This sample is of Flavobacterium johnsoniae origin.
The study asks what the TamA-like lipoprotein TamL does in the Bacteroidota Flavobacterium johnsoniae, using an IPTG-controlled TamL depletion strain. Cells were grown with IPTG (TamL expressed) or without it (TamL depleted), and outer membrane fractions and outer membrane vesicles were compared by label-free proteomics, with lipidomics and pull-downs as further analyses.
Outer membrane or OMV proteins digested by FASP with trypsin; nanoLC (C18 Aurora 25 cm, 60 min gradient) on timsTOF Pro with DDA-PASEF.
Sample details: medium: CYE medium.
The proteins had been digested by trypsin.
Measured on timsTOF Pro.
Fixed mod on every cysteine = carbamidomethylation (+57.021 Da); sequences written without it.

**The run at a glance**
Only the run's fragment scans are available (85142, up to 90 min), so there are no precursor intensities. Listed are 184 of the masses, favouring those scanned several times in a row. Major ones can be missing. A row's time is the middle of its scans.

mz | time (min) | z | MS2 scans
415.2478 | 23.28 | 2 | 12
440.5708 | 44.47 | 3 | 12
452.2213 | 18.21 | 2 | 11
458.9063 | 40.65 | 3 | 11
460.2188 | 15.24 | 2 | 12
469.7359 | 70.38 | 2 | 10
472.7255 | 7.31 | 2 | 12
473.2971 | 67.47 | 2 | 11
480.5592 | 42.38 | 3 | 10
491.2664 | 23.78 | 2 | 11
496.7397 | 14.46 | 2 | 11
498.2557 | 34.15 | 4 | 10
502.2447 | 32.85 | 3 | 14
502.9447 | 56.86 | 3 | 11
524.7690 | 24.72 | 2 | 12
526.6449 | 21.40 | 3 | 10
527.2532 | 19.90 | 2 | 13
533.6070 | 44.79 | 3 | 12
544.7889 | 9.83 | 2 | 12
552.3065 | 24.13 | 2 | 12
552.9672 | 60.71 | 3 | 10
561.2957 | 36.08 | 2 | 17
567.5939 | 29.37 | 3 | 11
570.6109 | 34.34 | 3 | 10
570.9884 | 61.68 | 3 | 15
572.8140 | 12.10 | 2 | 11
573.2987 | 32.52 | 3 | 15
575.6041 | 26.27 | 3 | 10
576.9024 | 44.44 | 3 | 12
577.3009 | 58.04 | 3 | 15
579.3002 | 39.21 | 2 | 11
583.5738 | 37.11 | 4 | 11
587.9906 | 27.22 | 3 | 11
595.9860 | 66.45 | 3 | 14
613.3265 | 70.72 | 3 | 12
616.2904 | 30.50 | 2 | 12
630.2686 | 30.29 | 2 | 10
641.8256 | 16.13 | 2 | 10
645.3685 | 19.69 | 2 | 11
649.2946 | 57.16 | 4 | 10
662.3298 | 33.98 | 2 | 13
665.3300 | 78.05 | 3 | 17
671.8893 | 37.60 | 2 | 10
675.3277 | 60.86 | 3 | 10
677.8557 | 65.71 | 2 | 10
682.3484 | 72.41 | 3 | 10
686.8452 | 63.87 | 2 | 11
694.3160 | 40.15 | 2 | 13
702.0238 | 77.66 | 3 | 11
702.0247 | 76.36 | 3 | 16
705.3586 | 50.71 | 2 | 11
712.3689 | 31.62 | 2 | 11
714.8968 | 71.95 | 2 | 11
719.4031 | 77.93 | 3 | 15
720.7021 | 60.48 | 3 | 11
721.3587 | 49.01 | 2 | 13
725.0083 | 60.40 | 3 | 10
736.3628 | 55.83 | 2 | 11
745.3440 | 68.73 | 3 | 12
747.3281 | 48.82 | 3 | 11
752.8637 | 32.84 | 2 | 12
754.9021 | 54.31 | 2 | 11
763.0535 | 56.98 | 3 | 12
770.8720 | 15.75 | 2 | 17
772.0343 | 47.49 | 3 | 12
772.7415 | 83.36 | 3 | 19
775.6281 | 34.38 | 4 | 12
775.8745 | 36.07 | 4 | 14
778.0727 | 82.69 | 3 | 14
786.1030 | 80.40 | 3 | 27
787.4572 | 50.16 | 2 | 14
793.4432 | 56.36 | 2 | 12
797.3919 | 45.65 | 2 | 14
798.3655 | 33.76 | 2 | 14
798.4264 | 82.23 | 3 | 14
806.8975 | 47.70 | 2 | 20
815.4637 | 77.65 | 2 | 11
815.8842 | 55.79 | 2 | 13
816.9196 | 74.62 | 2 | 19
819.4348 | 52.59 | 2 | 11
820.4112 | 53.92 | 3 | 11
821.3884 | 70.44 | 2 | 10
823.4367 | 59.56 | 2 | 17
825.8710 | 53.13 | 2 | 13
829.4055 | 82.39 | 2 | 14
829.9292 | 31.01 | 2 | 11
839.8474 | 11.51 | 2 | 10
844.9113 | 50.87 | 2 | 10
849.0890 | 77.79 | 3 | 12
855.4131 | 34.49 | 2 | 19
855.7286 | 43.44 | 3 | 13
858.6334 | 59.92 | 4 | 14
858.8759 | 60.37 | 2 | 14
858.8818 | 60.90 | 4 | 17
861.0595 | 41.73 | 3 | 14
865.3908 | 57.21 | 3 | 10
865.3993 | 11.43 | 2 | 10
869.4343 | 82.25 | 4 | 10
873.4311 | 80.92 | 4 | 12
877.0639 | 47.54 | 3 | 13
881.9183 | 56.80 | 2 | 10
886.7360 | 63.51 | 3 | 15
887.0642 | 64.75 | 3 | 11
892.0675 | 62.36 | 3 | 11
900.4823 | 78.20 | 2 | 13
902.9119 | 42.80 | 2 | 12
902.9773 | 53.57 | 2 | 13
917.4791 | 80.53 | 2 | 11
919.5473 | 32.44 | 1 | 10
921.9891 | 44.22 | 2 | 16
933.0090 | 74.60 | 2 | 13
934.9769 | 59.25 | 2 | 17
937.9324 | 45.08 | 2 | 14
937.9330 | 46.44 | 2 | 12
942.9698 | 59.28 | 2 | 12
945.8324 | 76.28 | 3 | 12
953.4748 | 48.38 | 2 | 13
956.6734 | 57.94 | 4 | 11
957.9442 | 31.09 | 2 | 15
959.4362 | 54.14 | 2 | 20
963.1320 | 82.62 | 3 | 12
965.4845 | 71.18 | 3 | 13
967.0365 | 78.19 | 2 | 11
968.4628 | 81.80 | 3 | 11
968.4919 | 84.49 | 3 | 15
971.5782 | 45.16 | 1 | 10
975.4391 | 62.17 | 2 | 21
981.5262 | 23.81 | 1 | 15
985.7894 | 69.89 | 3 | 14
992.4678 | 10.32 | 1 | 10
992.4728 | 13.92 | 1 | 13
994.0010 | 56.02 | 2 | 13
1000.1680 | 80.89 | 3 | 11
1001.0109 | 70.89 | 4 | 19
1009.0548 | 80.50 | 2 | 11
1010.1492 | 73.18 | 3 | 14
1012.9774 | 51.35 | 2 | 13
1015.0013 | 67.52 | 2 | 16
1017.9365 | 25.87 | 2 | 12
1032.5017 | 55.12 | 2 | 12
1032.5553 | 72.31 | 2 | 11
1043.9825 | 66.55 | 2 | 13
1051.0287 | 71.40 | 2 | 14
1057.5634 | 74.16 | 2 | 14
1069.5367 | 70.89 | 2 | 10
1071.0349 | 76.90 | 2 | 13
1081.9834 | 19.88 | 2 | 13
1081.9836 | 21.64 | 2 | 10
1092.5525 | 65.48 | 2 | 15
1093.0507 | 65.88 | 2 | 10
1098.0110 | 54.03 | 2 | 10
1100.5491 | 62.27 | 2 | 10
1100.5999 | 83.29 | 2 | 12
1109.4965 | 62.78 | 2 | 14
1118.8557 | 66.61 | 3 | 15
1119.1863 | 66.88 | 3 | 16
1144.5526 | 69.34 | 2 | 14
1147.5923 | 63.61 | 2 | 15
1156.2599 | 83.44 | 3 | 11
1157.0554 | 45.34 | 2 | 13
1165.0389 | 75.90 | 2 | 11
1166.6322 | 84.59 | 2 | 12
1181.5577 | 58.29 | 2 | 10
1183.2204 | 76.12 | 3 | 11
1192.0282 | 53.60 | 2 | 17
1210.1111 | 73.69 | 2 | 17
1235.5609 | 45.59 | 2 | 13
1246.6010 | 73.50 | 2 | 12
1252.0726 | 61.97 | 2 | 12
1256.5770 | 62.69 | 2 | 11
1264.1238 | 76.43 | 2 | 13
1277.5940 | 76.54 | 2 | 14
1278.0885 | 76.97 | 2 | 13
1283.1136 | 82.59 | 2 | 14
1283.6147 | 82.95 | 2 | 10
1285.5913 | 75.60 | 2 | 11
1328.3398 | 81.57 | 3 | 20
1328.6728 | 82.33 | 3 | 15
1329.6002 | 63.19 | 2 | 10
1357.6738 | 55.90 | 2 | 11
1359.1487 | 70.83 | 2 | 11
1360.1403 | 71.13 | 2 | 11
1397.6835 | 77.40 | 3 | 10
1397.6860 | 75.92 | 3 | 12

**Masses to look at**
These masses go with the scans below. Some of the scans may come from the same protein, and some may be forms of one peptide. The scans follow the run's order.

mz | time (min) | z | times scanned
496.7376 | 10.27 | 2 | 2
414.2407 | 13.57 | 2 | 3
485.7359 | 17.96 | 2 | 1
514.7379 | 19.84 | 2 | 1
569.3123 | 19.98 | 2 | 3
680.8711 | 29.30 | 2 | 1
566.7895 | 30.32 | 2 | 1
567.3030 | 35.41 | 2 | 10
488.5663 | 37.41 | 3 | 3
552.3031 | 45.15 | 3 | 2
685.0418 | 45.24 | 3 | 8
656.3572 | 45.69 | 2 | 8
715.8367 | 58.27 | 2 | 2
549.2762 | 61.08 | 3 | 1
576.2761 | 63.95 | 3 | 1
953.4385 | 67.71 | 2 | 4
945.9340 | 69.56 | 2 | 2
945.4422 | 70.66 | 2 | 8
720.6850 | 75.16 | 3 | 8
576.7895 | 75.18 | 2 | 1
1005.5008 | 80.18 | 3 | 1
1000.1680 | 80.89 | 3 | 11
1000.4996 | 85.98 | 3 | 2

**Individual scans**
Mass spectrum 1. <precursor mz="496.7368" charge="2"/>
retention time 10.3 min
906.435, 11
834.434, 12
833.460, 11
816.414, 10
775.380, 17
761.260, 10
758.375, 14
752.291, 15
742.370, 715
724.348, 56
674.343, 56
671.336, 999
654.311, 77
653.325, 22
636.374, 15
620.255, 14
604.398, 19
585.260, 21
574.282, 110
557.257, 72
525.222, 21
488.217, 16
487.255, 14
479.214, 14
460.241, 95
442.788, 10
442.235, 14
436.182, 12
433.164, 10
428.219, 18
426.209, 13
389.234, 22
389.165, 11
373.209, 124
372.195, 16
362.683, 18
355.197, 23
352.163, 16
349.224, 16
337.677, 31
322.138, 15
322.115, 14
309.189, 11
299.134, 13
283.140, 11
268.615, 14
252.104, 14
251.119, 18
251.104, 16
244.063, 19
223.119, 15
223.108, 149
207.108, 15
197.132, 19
Interpreted peaks:
| m/z | ion |
|---|---|
| 223.108 | a2 |
| 251.104 | b2 |
| 283.140 | APN internal |
| 299.134 | PNS internal |
| 322.138 | b3 |
| 355.197 | y3-H2O |
| 362.683 | y7-H2O++ |
| 373.209 | y3 |
| 442.235 | y4-H2O |
| 460.241 | y4 |
| 488.217 | precursor-NH3++ |
| 557.257 | y5-NH3 |
| 574.282 | y5 |
| 620.255 | b6 |
| 653.325 | y6-H2O |
| 654.311 | y6-NH3 |
| 671.336 | y6 |
| 724.348 | y7-H2O |
| 742.370 | y7 |
Potential peptides:
#1 SYAPNSPEK [0.99]
Protein: L-glutamate gamma-semialdehyde dehydrogenase (SAMN05444388_101152, A0A1M5FX64)

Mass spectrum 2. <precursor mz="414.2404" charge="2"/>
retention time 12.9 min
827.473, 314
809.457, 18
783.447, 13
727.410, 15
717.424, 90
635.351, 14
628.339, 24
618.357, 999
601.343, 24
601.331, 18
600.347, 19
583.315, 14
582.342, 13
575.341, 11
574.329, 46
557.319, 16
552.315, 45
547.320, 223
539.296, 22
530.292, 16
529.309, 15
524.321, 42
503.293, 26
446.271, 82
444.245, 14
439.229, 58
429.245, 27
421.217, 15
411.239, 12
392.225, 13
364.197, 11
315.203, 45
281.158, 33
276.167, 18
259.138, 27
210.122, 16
Interpreted peaks: nothing assigned
Potential peptides: no peptide assigned

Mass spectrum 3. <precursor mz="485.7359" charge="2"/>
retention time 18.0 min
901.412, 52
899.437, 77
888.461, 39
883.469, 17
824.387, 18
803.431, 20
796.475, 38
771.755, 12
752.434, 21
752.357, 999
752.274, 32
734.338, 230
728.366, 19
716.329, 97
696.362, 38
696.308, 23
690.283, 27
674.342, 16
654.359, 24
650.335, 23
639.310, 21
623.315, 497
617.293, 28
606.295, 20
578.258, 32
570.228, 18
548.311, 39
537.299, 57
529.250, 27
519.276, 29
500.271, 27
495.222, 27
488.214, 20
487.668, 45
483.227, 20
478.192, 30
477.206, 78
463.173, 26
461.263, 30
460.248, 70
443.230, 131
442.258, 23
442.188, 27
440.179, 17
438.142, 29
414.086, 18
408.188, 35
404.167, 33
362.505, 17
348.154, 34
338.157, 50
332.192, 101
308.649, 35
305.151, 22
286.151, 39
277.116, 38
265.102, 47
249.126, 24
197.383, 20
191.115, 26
Interpreted peaks:
| m/z | ion |
|---|---|
| 191.115 | a2 |
| 249.126 | FE-CO internal |
| 277.116 | FE internal |
| 332.192 | y3 |
| 348.154 | b3 |
| 440.179 | FEY internal |
| 443.230 | y4-NH3 |
| 460.248 | y4 |
| 477.206 | YQGQ internal |
| 478.192 | EYQG internal |
| 606.295 | y5-NH3 |
| 623.315 | y5 |
| 696.308 | b6 |
| 734.338 | y6-H2O |
| 752.357 | y6 |
| 899.437 | y7 |
Potential peptides:
#1 AFEYQGQK [0.99]
Protein: L-glutamate gamma-semialdehyde dehydrogenase (SAMN05444388_101152, A0A1M5FX64)

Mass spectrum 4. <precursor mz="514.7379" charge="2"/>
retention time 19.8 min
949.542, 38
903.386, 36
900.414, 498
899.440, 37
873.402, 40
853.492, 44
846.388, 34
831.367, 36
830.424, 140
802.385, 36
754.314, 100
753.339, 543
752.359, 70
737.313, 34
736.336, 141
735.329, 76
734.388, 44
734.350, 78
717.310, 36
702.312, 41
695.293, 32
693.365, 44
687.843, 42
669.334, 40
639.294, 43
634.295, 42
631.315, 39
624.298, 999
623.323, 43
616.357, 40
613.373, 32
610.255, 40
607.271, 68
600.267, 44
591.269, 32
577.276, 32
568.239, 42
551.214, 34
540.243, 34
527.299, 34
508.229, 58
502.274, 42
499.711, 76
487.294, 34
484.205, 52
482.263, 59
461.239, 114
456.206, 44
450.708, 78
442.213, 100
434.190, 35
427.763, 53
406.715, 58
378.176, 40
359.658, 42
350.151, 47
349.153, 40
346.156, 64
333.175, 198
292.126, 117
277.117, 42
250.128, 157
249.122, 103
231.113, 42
Interpreted peaks:
| m/z | ion |
|---|---|
| 249.122 | FE-CO internal |
| 277.117 | FE internal |
| 333.175 | y3 |
| 349.153 | YQG internal |
| 450.708 | y7++ |
| 461.239 | y4 |
| 540.243 | a5 |
| 568.239 | b5 |
| 607.271 | y5-NH3 |
| 624.298 | y5 |
| 735.329 | y6-H2O |
| 753.339 | y6 |
| 900.414 | y7 |
Potential peptides:
#1 GAFEYQGQ(+0.98)K [0.95]
Protein: L-glutamate gamma-semialdehyde dehydrogenase (SAMN05444388_101152, A0A1M5FX64)

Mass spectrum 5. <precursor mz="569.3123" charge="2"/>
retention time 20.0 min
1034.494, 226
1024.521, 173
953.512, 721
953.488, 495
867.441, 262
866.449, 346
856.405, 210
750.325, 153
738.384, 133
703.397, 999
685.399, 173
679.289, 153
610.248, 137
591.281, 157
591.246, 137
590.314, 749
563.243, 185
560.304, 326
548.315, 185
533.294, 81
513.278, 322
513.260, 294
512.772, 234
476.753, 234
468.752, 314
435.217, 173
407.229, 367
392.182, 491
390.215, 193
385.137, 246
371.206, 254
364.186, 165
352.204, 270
Interpreted peaks:
| m/z | ion |
|---|---|
| 352.204 | y6++ |
| 364.186 | SYI internal |
| 392.182 | YID internal |
| 407.229 | a4 |
| 435.217 | b4 |
| 512.772 | y9++ |
| 548.315 | b5 |
| 560.304 | precursor-H2O++ |
| 590.314 | y5 |
| 685.399 | y6-H2O |
| 703.397 | y6 |
| 866.449 | y7 |
| 953.488 | y8 |
| 1024.521 | y9 |
Potential peptides:
#1 LASYIDQ(+0.98)AKK [0.80]
Protein: L-glutamate gamma-semialdehyde dehydrogenase (SAMN05444388_101152, A0A1M5FX64), if the peptide is right

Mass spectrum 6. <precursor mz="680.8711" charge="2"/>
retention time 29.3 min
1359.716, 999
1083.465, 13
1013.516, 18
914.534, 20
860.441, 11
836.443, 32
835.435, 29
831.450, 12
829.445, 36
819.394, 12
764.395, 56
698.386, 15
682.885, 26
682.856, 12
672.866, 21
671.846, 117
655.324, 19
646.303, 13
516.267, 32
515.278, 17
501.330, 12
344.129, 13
Interpreted peaks:
| m/z | ion |
|---|---|
| 515.278 | y5-NH3 |
| 698.386 | b7 |
| 764.395 | y7 |
| 829.445 | b8 |
| 835.435 | y8 |
Potential peptides:
#1 ARINAATMIGQSK [0.90]
Protein: L-glutamate gamma-semialdehyde dehydrogenase (SAMN05444388_101152, A0A1M5FX64)

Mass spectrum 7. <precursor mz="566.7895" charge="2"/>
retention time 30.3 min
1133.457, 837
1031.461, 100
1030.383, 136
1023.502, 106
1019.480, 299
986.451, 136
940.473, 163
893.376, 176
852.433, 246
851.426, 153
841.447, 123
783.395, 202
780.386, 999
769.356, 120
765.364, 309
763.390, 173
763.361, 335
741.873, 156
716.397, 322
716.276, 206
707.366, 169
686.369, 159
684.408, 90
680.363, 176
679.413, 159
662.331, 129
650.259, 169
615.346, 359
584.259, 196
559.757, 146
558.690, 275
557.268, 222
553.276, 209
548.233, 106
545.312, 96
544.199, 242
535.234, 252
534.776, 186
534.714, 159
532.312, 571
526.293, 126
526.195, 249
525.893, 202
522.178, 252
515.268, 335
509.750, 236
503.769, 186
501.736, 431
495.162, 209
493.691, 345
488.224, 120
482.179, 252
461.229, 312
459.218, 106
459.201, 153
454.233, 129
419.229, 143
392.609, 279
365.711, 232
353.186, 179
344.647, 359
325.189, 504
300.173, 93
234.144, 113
Interpreted peaks:
| m/z | ion |
|---|---|
| 234.144 | y2 |
| 325.189 | a4 |
| 353.186 | b4 |
| 419.229 | y4 |
| 454.233 | b5 |
| 501.736 | y10-NH3++ |
| 532.312 | y5 |
| 615.346 | y6-CH4SO |
| 707.366 | b8-CH4SO |
| 716.397 | y7-CH4SO |
| 763.361 | y7-NH3 |
| 780.386 | y7 |
| 851.426 | y8 |
| 986.451 | b10 |
| 1019.480 | y10 |
Potential peptides:
#1 IN(-17.03)AATM(+15.99)IGQSK [0.75]
Protein: L-glutamate gamma-semialdehyde dehydrogenase (SAMN05444388_101152, A0A1M5FX64), if the peptide is right

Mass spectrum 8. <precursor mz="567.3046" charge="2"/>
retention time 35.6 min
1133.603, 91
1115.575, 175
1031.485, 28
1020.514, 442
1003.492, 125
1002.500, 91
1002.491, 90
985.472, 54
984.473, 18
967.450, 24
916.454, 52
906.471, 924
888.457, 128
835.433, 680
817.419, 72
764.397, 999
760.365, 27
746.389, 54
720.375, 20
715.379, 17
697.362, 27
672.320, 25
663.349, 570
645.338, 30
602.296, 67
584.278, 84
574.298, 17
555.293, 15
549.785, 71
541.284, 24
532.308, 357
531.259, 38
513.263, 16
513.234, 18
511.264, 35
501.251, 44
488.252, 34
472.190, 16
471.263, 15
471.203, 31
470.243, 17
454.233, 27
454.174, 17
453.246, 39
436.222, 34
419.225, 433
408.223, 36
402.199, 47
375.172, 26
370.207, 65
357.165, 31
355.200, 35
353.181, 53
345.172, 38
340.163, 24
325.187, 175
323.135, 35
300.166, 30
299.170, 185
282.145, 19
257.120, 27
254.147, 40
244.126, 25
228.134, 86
Interpreted peaks:
| m/z | ion |
|---|---|
| 228.134 | b2 |
| 282.145 | b3-NH3 |
| 299.170 | b3 |
| 345.172 | y3-NH3 |
| 353.181 | b4-NH3 |
| 370.207 | b4 |
| 375.172 | AATM internal |
| 402.199 | y4-NH3 |
| 419.225 | y4 |
| 453.246 | b5-H2O |
| 454.233 | b5-NH3 |
| 532.308 | y5 |
| 574.298 | a6 |
| 602.296 | b6 |
| 645.338 | y6-H2O |
| 663.349 | y6 |
| 715.379 | b7 |
| 746.389 | y7-H2O |
| 764.397 | y7 |
| 817.419 | y8-H2O |
| 835.433 | y8 |
| 888.457 | y9-H2O |
| 906.471 | y9 |
| 1002.500 | y10-H2O |
| 1003.492 | y10-NH3 |
| 1020.514 | y10 |
| 1133.603 | precursor |
Potential peptides:
#1 INAATMIGQSK [0.99]
Protein: L-glutamate gamma-semialdehyde dehydrogenase (SAMN05444388_101152, A0A1M5FX64)

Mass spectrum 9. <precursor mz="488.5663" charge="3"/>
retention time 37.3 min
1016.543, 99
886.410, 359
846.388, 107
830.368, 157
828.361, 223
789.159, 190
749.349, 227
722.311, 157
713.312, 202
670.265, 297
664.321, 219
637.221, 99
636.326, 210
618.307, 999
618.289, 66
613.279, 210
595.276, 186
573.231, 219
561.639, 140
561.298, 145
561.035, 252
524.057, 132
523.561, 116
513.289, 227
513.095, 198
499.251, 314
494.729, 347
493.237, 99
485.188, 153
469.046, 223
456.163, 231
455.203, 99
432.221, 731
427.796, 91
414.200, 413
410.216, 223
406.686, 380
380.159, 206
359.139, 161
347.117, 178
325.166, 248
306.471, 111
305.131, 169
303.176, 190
Interpreted peaks:
| m/z | ion |
|---|---|
| 303.176 | y2 |
| 432.221 | y3 |
| 618.307 | y4 |
| 846.388 | b7 |
Potential peptides:
#1 QKWANM(+15.99)AWEQR [0.90]
Protein: L-glutamate gamma-semialdehyde dehydrogenase (SAMN05444388_101152, A0A1M5FX64)

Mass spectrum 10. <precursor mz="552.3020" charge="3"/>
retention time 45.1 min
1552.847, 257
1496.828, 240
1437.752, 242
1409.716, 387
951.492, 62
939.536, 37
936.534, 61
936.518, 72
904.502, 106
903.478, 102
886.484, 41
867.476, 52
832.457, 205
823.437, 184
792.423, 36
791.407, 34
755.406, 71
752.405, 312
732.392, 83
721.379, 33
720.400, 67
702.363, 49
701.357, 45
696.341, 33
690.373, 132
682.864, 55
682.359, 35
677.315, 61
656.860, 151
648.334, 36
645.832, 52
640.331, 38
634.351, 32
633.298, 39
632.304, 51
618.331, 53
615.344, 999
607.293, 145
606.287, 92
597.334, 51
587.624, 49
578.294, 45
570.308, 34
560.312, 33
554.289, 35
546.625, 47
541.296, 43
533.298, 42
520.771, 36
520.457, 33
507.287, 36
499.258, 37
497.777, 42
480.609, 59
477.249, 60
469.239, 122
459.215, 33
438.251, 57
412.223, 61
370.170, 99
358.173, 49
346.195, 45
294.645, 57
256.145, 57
Interpreted peaks:
| m/z | ion |
|---|---|
| 294.645 | b6-H2O++ |
| 358.173 | GGKD internal |
| 370.170 | PSAN internal |
| 412.223 | y8++ |
| 459.215 | b5 |
| 469.239 | PSANV internal |
| 520.771 | b10++ |
| 546.625 | precursor-NH3+++ |
| 560.312 | b11-H2O++ |
| 578.294 | a6 |
| 597.334 | y6-H2O |
| 606.287 | b6 |
| 615.344 | y6 |
| 648.334 | b13++ |
| 701.357 | b7-H2O |
| 720.400 | y13++ |
| 752.405 | y7 |
| 823.437 | y8 |
| 832.457 | b8 |
| 886.484 | b9-NH3 |
| 903.478 | b9 |
| 936.534 | y9 |
| 1409.716 | b14 |
| 1496.828 | y14 |
Potential peptides:
#1 TGGKDFIIAHPSANVK [0.99]
Protein: L-glutamate gamma-semialdehyde dehydrogenase (SAMN05444388_101152, A0A1M5FX64)

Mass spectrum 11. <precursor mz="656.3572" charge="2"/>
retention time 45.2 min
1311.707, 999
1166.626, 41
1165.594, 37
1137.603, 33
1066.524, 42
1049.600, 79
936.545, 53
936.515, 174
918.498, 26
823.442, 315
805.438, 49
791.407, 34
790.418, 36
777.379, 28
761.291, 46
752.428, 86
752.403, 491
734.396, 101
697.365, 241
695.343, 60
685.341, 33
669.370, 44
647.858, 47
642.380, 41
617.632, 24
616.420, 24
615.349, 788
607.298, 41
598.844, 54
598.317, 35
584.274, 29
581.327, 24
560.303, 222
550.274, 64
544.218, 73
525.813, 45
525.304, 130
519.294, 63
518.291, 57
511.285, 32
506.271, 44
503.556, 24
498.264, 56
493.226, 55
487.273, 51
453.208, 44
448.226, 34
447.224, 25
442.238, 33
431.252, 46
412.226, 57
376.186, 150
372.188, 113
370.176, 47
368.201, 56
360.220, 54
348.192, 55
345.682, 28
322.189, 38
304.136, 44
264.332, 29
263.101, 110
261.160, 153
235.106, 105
Compared with scan 10, this peptide measures about 343.18 Da lighter. Recurring here: that scan's y6, y7, y8, y8++ and y9. Moved by the same mass: scan 10's b6 to 263.101 (b2 here), b9 to 560.303 (b5 here), b14 to 1066.524 (b10 here).
Interpreted peaks:
| m/z | ion |
|---|---|
| 235.106 | a2 |
| 261.160 | FI internal |
| 263.101 | b2 |
| 348.192 | a3 |
| 360.220 | y3 |
| 372.188 | SANV internal |
| 376.186 | b3 |
| 412.226 | y8++ |
| 518.291 | y5 |
| 525.304 | y10++ |
| 560.303 | b5 |
| 598.317 | y6-NH3 |
| 598.844 | y11++ |
| 615.349 | y6 |
| 669.370 | a6 |
| 697.365 | b6 |
| 734.396 | y7-H2O |
| 752.403 | y7 |
| 805.438 | y8-H2O |
| 823.442 | y8 |
| 918.498 | y9-H2O |
| 936.515 | y9 |
| 1049.600 | y10 |
| 1066.524 | b10 |
| 1137.603 | a11 |
| 1165.594 | b11 |
| 1311.707 | precursor |
Potential peptides:
#1 DFIIAHPSANVK [0.99]
Protein: L-glutamate gamma-semialdehyde dehydrogenase (SAMN05444388_101152, A0A1M5FX64)

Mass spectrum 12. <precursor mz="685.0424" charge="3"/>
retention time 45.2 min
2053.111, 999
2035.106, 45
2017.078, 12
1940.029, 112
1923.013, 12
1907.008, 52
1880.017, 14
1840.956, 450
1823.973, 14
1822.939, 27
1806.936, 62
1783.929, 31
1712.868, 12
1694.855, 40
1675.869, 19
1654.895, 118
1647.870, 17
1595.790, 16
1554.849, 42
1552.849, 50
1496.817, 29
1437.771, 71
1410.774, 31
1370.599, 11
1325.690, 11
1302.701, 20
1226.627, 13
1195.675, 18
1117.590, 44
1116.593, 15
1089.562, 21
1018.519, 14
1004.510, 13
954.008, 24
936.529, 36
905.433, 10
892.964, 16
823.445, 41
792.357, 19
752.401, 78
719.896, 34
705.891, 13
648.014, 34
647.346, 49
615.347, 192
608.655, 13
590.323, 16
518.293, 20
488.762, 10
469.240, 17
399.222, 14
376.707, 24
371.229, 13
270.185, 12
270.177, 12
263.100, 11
Compared with scan 10, the neutral mass is about 398.22 Da heavier. Shared peaks include scan 10's y6, y7, y8, y9 and y14. Shifted by that mass, divided by the ion's charge: scan 10's b6 to 1004.510 (b10 here), b10++ to 719.896 (b14++ here).
Interpreted peaks:
| m/z | ion |
|---|---|
| 270.185 | b3 |
| 371.229 | a4 |
| 376.707 | y7++ |
| 399.222 | b4 |
| 469.240 | PSANV internal |
| 518.293 | y5 |
| 615.347 | y6 |
| 647.346 | y12-H2O++ |
| 719.896 | b14++ |
| 752.401 | y7 |
| 823.445 | y8 |
| 936.529 | y9 |
| 954.008 | b19++ |
| 1004.510 | b10 |
| 1117.590 | b11 |
| 1496.817 | y14 |
| 1654.895 | y16 |
| 1675.869 | b17-H2O |
| 1783.929 | y17 |
| 1822.939 | y18-H2O |
| 1840.956 | y18 |
| 1907.008 | b19 |
| 1923.013 | y19-NH3 |
| 1940.029 | y19 |
| 2053.111 | precursor |
Potential peptides:
#1 IVGETGGKDFIIAHPSANVK [0.99]
Protein: L-glutamate gamma-semialdehyde dehydrogenase (SAMN05444388_101152, A0A1M5FX64)

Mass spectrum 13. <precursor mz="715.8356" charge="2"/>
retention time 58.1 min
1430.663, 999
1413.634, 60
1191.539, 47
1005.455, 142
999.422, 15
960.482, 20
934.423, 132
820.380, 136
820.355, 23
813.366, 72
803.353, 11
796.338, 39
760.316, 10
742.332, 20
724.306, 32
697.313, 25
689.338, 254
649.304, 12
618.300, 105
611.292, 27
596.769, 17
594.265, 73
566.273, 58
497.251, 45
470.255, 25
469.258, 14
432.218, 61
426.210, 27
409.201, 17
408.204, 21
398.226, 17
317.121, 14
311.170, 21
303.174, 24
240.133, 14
Relative to scan 9, this peptide measures about 33.02 Da lighter. Recurring here: scan 9's y2, y3 and y4. Shifted by that mass: that scan's b7 to 813.366.
Interpreted peaks:
| m/z | ion |
|---|---|
| 240.133 | b2 |
| 303.174 | y2 |
| 398.226 | a3 |
| 408.204 | b3-H2O |
| 426.210 | b3 |
| 432.218 | y3 |
| 469.258 | a4 |
| 497.251 | b4 |
| 594.265 | b5-NH3 |
| 611.292 | b5 |
| 618.300 | y4 |
| 689.338 | y5 |
| 742.332 | b6 |
| 796.338 | b7-NH3 |
| 803.353 | y6-NH3 |
| 813.366 | b7 |
| 820.380 | y6 |
| 934.423 | y7 |
| 1005.455 | y8 |
| 1191.539 | y9 |
| 1430.663 | precursor |
Potential peptides:
#1 (-17.03)-QKWANMAWEQR [0.99]
Protein: L-glutamate gamma-semialdehyde dehydrogenase (SAMN05444388_101152, A0A1M5FX64)

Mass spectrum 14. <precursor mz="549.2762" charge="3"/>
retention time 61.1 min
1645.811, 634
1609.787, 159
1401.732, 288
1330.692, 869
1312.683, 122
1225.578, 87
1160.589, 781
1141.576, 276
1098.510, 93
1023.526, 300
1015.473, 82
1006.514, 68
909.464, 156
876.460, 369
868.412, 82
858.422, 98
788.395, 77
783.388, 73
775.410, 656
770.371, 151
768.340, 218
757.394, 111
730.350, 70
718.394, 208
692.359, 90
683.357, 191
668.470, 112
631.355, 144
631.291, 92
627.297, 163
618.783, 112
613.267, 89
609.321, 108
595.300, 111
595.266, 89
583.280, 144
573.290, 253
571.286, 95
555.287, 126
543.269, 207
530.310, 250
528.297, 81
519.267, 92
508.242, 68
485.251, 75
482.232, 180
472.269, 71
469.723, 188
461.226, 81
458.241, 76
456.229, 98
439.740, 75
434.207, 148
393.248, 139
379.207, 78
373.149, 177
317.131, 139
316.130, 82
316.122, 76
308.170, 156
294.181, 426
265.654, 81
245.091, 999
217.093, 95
Interpreted peaks:
| m/z | ion |
|---|---|
| 217.093 | a2 |
| 245.091 | b2 |
| 265.654 | y4++ |
| 294.181 | y2 |
| 308.170 | GIH internal |
| 316.130 | b3 |
| 373.149 | b4 |
| 379.207 | y7-H2O++ |
| 393.248 | y3 |
| 485.251 | THVF internal |
| 508.242 | b10++ |
| 530.310 | y4 |
| 543.269 | precursor-H2O+++ |
| 627.297 | b12++ |
| 631.355 | y5 |
| 692.359 | y13-H2O++ |
| 718.394 | y6 |
| 757.394 | y7-H2O |
| 770.371 | b7 |
| 775.410 | y7 |
| 876.460 | y8 |
| 1006.514 | y9-NH3 |
| 1015.473 | b10 |
| 1023.526 | y9 |
| 1098.510 | b11-H2O |
| 1160.589 | y10 |
| 1312.683 | y12-H2O |
| 1330.692 | y12 |
| 1401.732 | y13 |
| 1645.811 | precursor |
Potential peptides:
#1 D(-18.01)FAGIHFTGSTHVFK [0.85]
Protein: L-glutamate gamma-semialdehyde dehydrogenase (SAMN05444388_101152, A0A1M5FX64)

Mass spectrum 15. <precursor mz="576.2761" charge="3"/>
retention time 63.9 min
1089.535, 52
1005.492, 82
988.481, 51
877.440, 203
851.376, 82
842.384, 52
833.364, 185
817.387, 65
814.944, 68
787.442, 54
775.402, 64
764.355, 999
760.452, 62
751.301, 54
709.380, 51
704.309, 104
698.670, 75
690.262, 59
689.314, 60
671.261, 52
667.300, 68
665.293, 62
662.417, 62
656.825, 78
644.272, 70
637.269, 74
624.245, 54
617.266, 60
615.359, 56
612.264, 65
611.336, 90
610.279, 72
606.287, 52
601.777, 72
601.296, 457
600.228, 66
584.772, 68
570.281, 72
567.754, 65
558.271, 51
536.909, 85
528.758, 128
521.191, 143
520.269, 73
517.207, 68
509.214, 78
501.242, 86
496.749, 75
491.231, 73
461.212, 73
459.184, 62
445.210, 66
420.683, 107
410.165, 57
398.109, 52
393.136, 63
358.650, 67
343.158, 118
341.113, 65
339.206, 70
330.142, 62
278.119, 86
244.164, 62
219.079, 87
Interpreted peaks:
| m/z | ion |
|---|---|
| 244.164 | y2 |
| 343.158 | b3 |
| 393.136 | YND internal |
| 570.281 | precursor-H2O+++ |
| 601.296 | y5 |
| 704.309 | b6-H2O |
| 764.355 | y6 |
| 877.440 | y7 |
| 988.481 | y8-NH3 |
| 1005.492 | y8 |
| 1089.535 | y9-NH3 |
Potential peptides:
#1 NVEFMTQIYNDQPK [0.90]
Protein: L-glutamate gamma-semialdehyde dehydrogenase (SAMN05444388_101152, A0A1M5FX64)

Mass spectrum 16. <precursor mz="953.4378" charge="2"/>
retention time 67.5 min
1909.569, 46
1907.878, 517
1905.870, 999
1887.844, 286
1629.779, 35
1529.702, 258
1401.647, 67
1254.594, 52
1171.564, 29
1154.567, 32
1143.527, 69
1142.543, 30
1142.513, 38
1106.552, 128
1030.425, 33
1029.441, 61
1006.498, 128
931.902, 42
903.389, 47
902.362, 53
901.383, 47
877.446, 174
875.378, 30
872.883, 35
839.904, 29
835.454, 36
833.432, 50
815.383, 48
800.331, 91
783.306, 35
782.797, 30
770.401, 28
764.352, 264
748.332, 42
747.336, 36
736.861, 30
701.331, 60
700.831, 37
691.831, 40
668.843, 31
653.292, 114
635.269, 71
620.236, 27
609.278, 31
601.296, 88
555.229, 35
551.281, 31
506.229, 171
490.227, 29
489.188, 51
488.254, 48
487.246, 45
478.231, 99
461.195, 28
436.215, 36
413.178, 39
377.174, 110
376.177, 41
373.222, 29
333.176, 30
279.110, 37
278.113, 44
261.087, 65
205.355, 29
Compared with scan 15, this peptide measures about 179.05 Da heavier. Shared peaks include scan 15's y5, y6 and y7.
Interpreted peaks:
| m/z | ion |
|---|---|
| 261.087 | b2-NH3 |
| 278.113 | b2 |
| 478.231 | a4 |
| 487.246 | y4 |
| 490.227 | NVEF internal |
| 506.229 | b4 |
| 601.296 | y5 |
| 653.292 | b5 |
| 691.831 | y11-H2O++ |
| 700.831 | y11++ |
| 701.331 | y11++ isotope |
| 747.336 | y6-NH3 |
| 764.352 | y6 |
| 783.306 | b6-NH3 |
| 800.331 | b6 |
| 877.446 | y7 |
| 901.383 | b7 |
| 1029.441 | b8 |
| 1106.552 | y9 |
| 1142.513 | b9 |
| 1529.702 | y12 |
| 1905.870 | precursor |
Potential peptides:
#1 YNVEFM(+15.99)TQIYNDQPK [0.99]
Protein: L-glutamate gamma-semialdehyde dehydrogenase (SAMN05444388_101152, A0A1M5FX64)

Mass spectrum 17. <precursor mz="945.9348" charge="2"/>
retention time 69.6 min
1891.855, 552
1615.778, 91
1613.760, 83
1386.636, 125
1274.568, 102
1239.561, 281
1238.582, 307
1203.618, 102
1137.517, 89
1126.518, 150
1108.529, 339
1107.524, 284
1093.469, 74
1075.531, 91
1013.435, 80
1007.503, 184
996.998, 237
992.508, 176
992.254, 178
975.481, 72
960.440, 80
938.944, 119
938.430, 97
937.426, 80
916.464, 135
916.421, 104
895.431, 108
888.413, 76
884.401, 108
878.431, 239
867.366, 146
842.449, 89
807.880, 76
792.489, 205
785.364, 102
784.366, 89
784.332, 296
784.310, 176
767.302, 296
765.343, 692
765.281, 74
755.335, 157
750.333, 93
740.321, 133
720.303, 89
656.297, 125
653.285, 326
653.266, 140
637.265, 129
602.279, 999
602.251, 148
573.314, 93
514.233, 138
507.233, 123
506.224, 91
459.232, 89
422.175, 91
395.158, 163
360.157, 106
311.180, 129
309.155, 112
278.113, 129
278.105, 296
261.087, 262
Relative to scan 16, this peptide measures about 15.01 Da lighter. The peaks in common include that scan's b2, b4 and b5.
Interpreted peaks:
| m/z | ion |
|---|---|
| 261.087 | b2-NH3 |
| 278.113 | b2 |
| 360.157 | b3-NH3 |
| 506.224 | b4 |
| 602.279 | y5 |
| 653.285 | b5 |
| 765.343 | y6 |
| 767.302 | b6-NH3 |
| 784.332 | b6 |
| 867.366 | b7-H2O |
| 878.431 | y7 |
| 937.426 | precursor-NH3++ |
| 1013.435 | b8 |
| 1107.524 | y9 |
| 1108.529 | b9-H2O |
| 1126.518 | b9 |
| 1238.582 | y10 |
| 1613.760 | y13 |
Potential peptides:
#1 YNVEFMTQIYN(+0.98)DQPK [0.55]
#2 YNVEFMTQIYNDQ(+0.98)PK [0.40]
Localization is not certain.
Protein: L-glutamate gamma-semialdehyde dehydrogenase (SAMN05444388_101152, A0A1M5FX64)

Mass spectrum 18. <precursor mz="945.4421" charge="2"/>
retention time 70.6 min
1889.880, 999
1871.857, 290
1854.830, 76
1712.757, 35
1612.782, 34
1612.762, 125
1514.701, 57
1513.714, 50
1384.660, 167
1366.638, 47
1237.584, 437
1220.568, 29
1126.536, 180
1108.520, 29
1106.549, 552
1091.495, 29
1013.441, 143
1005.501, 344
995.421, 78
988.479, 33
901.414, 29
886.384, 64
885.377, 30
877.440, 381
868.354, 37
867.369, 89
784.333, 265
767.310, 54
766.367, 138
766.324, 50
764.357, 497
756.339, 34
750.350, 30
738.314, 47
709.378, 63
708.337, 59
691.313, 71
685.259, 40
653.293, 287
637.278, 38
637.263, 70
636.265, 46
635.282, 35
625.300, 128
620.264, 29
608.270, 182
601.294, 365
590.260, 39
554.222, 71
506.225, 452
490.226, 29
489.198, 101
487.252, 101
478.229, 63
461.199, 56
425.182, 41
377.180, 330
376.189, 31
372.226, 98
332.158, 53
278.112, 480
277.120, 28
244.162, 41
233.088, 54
Relative to scan 16, this peptide measures about 15.99 Da lighter. Shared peaks include that scan's b2, b4, b5, y4, y5, y6, y7 and y9. Shifted by that mass: that scan's b6 to 784.333, b7 to 885.377, b8 to 1013.441, b9 to 1126.536, y12 to 1513.714.
Interpreted peaks:
| m/z | ion |
|---|---|
| 244.162 | y2 |
| 277.120 | EF internal |
| 278.112 | b2 |
| 372.226 | y3 |
| 376.189 | VEF internal |
| 377.180 | b3 |
| 478.229 | a4 |
| 487.252 | y4 |
| 489.198 | b4-NH3 |
| 490.226 | NVEF internal |
| 506.225 | b4 |
| 601.294 | y5 |
| 625.300 | a5 |
| 635.282 | b5-H2O |
| 636.265 | b5-NH3 |
| 653.293 | b5 |
| 756.339 | a6 |
| 764.357 | y6 |
| 766.324 | b6-H2O |
| 767.310 | b6-NH3 |
| 784.333 | b6 |
| 867.369 | b7-H2O |
| 868.354 | b7-NH3 |
| 877.440 | y7 |
| 885.377 | b7 |
| 988.479 | y8-NH3 |
| 995.421 | b8-H2O |
| 1005.501 | y8 |
| 1013.441 | b8 |
| 1106.549 | y9 |
| 1108.520 | b9-H2O |
| 1126.536 | b9 |
| 1220.568 | y10-NH3 |
| 1237.584 | y10 |
| 1366.638 | y11-H2O |
| 1384.660 | y11 |
| 1513.714 | y12 |
| 1612.762 | y13 |
| 1889.880 | precursor |
Potential peptides:
#1 YNVEFMTQIYNDQPK [0.99]
Protein: L-glutamate gamma-semialdehyde dehydrogenase (SAMN05444388_101152, A0A1M5FX64)

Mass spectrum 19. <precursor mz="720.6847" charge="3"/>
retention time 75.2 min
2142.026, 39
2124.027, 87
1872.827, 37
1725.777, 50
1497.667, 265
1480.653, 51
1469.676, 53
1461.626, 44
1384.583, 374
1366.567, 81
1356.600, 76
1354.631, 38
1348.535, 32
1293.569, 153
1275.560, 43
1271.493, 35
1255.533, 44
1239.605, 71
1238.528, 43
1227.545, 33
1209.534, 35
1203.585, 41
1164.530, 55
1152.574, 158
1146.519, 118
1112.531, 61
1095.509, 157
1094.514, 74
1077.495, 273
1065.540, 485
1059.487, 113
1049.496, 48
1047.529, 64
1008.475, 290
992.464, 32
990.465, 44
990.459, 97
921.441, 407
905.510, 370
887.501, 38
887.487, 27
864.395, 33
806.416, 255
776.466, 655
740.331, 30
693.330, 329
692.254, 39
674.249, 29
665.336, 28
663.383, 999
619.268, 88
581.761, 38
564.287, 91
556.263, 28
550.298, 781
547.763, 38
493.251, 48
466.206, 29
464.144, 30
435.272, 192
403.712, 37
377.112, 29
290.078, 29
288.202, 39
Interpreted peaks:
| m/z | ion |
|---|---|
| 288.202 | y2 |
| 290.078 | CE internal |
| 377.112 | SCE internal |
| 403.712 | b7++ |
| 435.272 | y3 |
| 464.144 | SSCE internal |
| 466.206 | HQAE internal |
| 493.251 | b4 |
| 550.298 | y4 |
| 564.287 | b5 |
| 619.268 | b11-H2O++ |
| 663.383 | y5 |
| 665.336 | a6 |
| 693.330 | b6 |
| 740.331 | b13-H2O++ |
| 776.466 | y6 |
| 806.416 | b7 |
| 887.501 | y7-H2O |
| 905.510 | y7 |
| 921.441 | b8 |
| 990.465 | b9-H2O |
| 1008.475 | b9 |
| 1047.529 | y8-H2O |
| 1065.540 | y8 |
| 1077.495 | b10-H2O |
| 1095.509 | b10 |
| 1152.574 | y9 |
| 1227.545 | a11 |
| 1239.605 | y10 |
| 1255.533 | b11 |
| 1354.631 | y11 |
| 1366.567 | b12-H2O |
| 1384.583 | b12 |
| 1469.676 | a13 |
| 1497.667 | b13 |
| 1725.777 | b15 |
| 1872.827 | b16 |
Potential peptides:
#1 NIHQAEIDSSCELIDFLR [0.99]
Protein: L-glutamate gamma-semialdehyde dehydrogenase (SAMN05444388_101152, A0A1M5FX64)

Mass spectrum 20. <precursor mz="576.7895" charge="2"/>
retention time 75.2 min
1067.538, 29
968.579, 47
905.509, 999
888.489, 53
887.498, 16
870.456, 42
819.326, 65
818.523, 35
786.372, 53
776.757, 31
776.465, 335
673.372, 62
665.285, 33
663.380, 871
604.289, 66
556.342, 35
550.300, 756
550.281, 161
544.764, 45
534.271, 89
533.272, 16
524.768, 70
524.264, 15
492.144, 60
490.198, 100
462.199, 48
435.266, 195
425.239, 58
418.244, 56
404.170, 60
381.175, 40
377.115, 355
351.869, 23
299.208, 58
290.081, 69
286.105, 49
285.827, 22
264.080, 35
Compared with scan 19, this peptide measures about 1007.47 Da lighter. Shared peaks include that scan's y3, y4, y5, y6 and y7. Shifted by that mass: that scan's b12 to 377.115 (b3 here), b13 to 490.198 (b4 here).
Interpreted peaks:
| m/z | ion |
|---|---|
| 290.081 | CE internal |
| 377.115 | b3 |
| 418.244 | y3-NH3 |
| 435.266 | y3 |
| 462.199 | a4 |
| 490.198 | b4 |
| 524.264 | y8-H2O++ |
| 524.768 | y8-NH3++ |
| 533.272 | y8++ |
| 550.300 | y4 |
| 663.380 | y5 |
| 776.465 | y6 |
| 887.498 | y7-H2O |
| 888.489 | y7-NH3 |
| 905.509 | y7 |
Potential peptides:
#1 SCELIDFLR [0.99]
Protein: L-glutamate gamma-semialdehyde dehydrogenase (SAMN05444388_101152, A0A1M5FX64)

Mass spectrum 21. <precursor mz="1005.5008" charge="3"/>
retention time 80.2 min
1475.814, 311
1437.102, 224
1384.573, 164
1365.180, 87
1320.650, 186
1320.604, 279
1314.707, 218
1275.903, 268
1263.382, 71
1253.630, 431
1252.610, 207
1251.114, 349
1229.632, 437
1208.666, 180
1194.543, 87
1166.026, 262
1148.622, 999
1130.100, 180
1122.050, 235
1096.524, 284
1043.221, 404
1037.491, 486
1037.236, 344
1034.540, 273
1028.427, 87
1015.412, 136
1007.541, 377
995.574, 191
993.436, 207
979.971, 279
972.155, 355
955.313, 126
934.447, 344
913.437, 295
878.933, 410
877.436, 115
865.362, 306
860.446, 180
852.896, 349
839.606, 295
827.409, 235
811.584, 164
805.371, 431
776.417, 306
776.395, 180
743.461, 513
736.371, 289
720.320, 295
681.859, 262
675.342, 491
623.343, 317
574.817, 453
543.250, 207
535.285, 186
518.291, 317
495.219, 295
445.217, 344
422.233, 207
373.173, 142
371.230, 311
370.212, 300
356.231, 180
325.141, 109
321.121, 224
Interpreted peaks:
| m/z | ion |
|---|---|
| 370.212 | b4 |
| 371.230 | y3-H2O |
| 518.291 | y4 |
| 574.817 | y10++ |
| 675.342 | b7 |
| 681.859 | y12++ |
| 776.395 | b8 |
| 877.436 | b9 |
| 1034.540 | y9-NH3 |
| 1148.622 | y10 |
| 1475.814 | y13 |
Potential peptides:
#1 AAVQAAYTTM(+15.99)WNSQIDVPLYIGSEEIK [0.90]
Protein: L-glutamate gamma-semialdehyde dehydrogenase (SAMN05444388_101152, A0A1M5FX64)

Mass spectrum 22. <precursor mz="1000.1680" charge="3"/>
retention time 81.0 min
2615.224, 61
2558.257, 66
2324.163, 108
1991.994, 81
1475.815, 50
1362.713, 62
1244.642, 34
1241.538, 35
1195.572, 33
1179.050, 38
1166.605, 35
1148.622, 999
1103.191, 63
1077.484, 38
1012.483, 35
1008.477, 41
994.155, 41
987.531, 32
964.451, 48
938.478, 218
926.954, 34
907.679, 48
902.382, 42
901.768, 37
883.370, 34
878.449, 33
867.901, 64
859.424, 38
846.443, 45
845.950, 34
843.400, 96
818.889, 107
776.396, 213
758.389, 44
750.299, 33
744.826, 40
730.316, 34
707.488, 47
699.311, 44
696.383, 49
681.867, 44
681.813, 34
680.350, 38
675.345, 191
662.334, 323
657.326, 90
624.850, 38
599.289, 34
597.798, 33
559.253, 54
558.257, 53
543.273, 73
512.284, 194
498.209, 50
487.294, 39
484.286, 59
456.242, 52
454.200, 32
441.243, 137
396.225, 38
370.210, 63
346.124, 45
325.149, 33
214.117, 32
Against scan 21, the neutral mass is about 16.00 Da lighter. The peaks in common include scan 21's b4, b7, b8, y10, y12++ and y13.
Interpreted peaks:
| m/z | ion |
|---|---|
| 346.124 | SEE internal |
| 370.210 | b4 |
| 441.243 | b5 |
| 484.286 | a6 |
| 487.294 | PLYI internal |
| 512.284 | b6 |
| 657.326 | b7-H2O |
| 662.334 | y6 |
| 675.345 | b7 |
| 681.867 | y12++ |
| 758.389 | b8-H2O |
| 776.396 | b8 |
| 845.950 | y15++ |
| 859.424 | b9-H2O |
| 938.478 | y8 |
| 994.155 | precursor-H2O+++ |
| 1008.477 | b10 |
| 1148.622 | y10 |
| 1362.713 | y12 |
| 1475.815 | y13 |
| 2324.163 | y20 |
| 2558.257 | y22 |
Potential peptides:
#1 AAVQAAYTTMWNSQIDVPLYIGSEEIK [0.90]
Protein: L-glutamate gamma-semialdehyde dehydrogenase (SAMN05444388_101152, A0A1M5FX64)

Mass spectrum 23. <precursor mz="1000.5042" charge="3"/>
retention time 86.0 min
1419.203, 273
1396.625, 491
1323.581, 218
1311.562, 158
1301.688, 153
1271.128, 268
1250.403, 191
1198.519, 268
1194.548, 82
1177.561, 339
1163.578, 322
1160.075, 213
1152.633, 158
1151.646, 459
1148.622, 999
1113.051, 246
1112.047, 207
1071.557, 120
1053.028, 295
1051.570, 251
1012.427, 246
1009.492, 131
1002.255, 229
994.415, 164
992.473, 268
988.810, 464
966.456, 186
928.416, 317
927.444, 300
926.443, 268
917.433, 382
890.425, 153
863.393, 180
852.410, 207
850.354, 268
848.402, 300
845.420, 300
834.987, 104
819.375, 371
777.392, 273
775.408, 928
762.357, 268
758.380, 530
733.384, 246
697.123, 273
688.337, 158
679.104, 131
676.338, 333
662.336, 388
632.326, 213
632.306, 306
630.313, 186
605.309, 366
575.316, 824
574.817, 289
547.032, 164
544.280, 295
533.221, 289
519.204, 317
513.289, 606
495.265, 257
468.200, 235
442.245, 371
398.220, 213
Interpreted peaks:
| m/z | ion |
|---|---|
| 495.265 | b6-NH3 |
| 519.204 | MWNS internal |
| 574.817 | y10++ |
| 575.316 | y10++ isotope |
| 605.309 | y5 |
| 662.336 | y6 |
| 758.380 | b8-H2O |
| 775.408 | y7 |
| 1051.570 | y9 |
| 1053.028 | y18-NH3++ |
| 1112.047 | y19++ |
| 1148.622 | y10 |
| 1194.548 | b11 |
| 1271.128 | y22-NH3++ |
Potential peptides:
#1 AAVQAAYTTMWNSQIDVPLYIGSEEIK via the M+1 peak [0.85]
Protein: L-glutamate gamma-semialdehyde dehydrogenase (SAMN05444388_101152, A0A1M5FX64)

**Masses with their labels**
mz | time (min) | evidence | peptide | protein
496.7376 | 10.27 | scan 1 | SYAPNSPEK | L-glutamate gamma-semialdehyde dehydrogenase (A0A1M5FX64)
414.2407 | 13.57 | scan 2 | unknown | -
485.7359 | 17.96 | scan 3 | AFEYQGQK | L-glutamate gamma-semialdehyde dehydrogenase (A0A1M5FX64)
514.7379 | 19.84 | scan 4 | GAFEYQGQ(+0.98)K | L-glutamate gamma-semialdehyde dehydrogenase (A0A1M5FX64)
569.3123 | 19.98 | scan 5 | LASYIDQ(+0.98)AKK (uncertain) | L-glutamate gamma-semialdehyde dehydrogenase (A0A1M5FX64), if the peptide is right
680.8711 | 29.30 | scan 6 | ARINAATMIGQSK | L-glutamate gamma-semialdehyde dehydrogenase (A0A1M5FX64)
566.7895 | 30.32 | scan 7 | IN(-17.03)AATM(+15.99)IGQSK (uncertain) | L-glutamate gamma-semialdehyde dehydrogenase (A0A1M5FX64), if the peptide is right
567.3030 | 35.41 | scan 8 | INAATMIGQSK | L-glutamate gamma-semialdehyde dehydrogenase (A0A1M5FX64)
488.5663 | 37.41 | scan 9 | QKWANM(+15.99)AWEQR | L-glutamate gamma-semialdehyde dehydrogenase (A0A1M5FX64)
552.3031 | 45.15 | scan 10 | TGGKDFIIAHPSANVK | L-glutamate gamma-semialdehyde dehydrogenase (A0A1M5FX64)
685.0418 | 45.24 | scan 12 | IVGETGGKDFIIAHPSANVK | L-glutamate gamma-semialdehyde dehydrogenase (A0A1M5FX64)
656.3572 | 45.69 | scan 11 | DFIIAHPSANVK | L-glutamate gamma-semialdehyde dehydrogenase (A0A1M5FX64)
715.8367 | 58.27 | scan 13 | (-17.03)-QKWANMAWEQR | L-glutamate gamma-semialdehyde dehydrogenase (A0A1M5FX64)
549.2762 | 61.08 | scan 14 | D(-18.01)FAGIHFTGSTHVFK | L-glutamate gamma-semialdehyde dehydrogenase (A0A1M5FX64)
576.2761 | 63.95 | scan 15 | NVEFMTQIYNDQPK | L-glutamate gamma-semialdehyde dehydrogenase (A0A1M5FX64)
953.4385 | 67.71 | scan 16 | YNVEFM(+15.99)TQIYNDQPK | L-glutamate gamma-semialdehyde dehydrogenase (A0A1M5FX64)
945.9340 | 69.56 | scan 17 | YNVEFMTQIYN(+0.98)DQPK (site uncertain) | L-glutamate gamma-semialdehyde dehydrogenase (A0A1M5FX64)
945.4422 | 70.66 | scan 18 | YNVEFMTQIYNDQPK | L-glutamate gamma-semialdehyde dehydrogenase (A0A1M5FX64)
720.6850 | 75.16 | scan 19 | NIHQAEIDSSCELIDFLR | L-glutamate gamma-semialdehyde dehydrogenase (A0A1M5FX64)
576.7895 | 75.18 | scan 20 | SCELIDFLR | L-glutamate gamma-semialdehyde dehydrogenase (A0A1M5FX64)
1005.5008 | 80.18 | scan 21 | AAVQAAYTTM(+15.99)WNSQIDVPLYIGSEEIK | L-glutamate gamma-semialdehyde dehydrogenase (A0A1M5FX64)
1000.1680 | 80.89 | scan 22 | AAVQAAYTTMWNSQIDVPLYIGSEEIK | L-glutamate gamma-semialdehyde dehydrogenase (A0A1M5FX64)
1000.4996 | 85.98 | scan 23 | AAVQAAYTTMWNSQIDVPLYIGSEEIK via the M+1 peak | L-glutamate gamma-semialdehyde dehydrogenase (A0A1M5FX64)

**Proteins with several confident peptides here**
- Scans 1, 3, 4, 6, 8, 9, 10, 11, 12, 13, 14, 15, 16, 17, 18, 19, 20, 21, 22 and 23: 15 peptides of L-glutamate gamma-semialdehyde dehydrogenase (SAMN05444388_101152, A0A1M5FX64). These scans cover residues 18-53, 93-103, 120-165, 257-271, 290-309 and 318-326 of its 541 residues. Scans 5 and 7 may belong here too.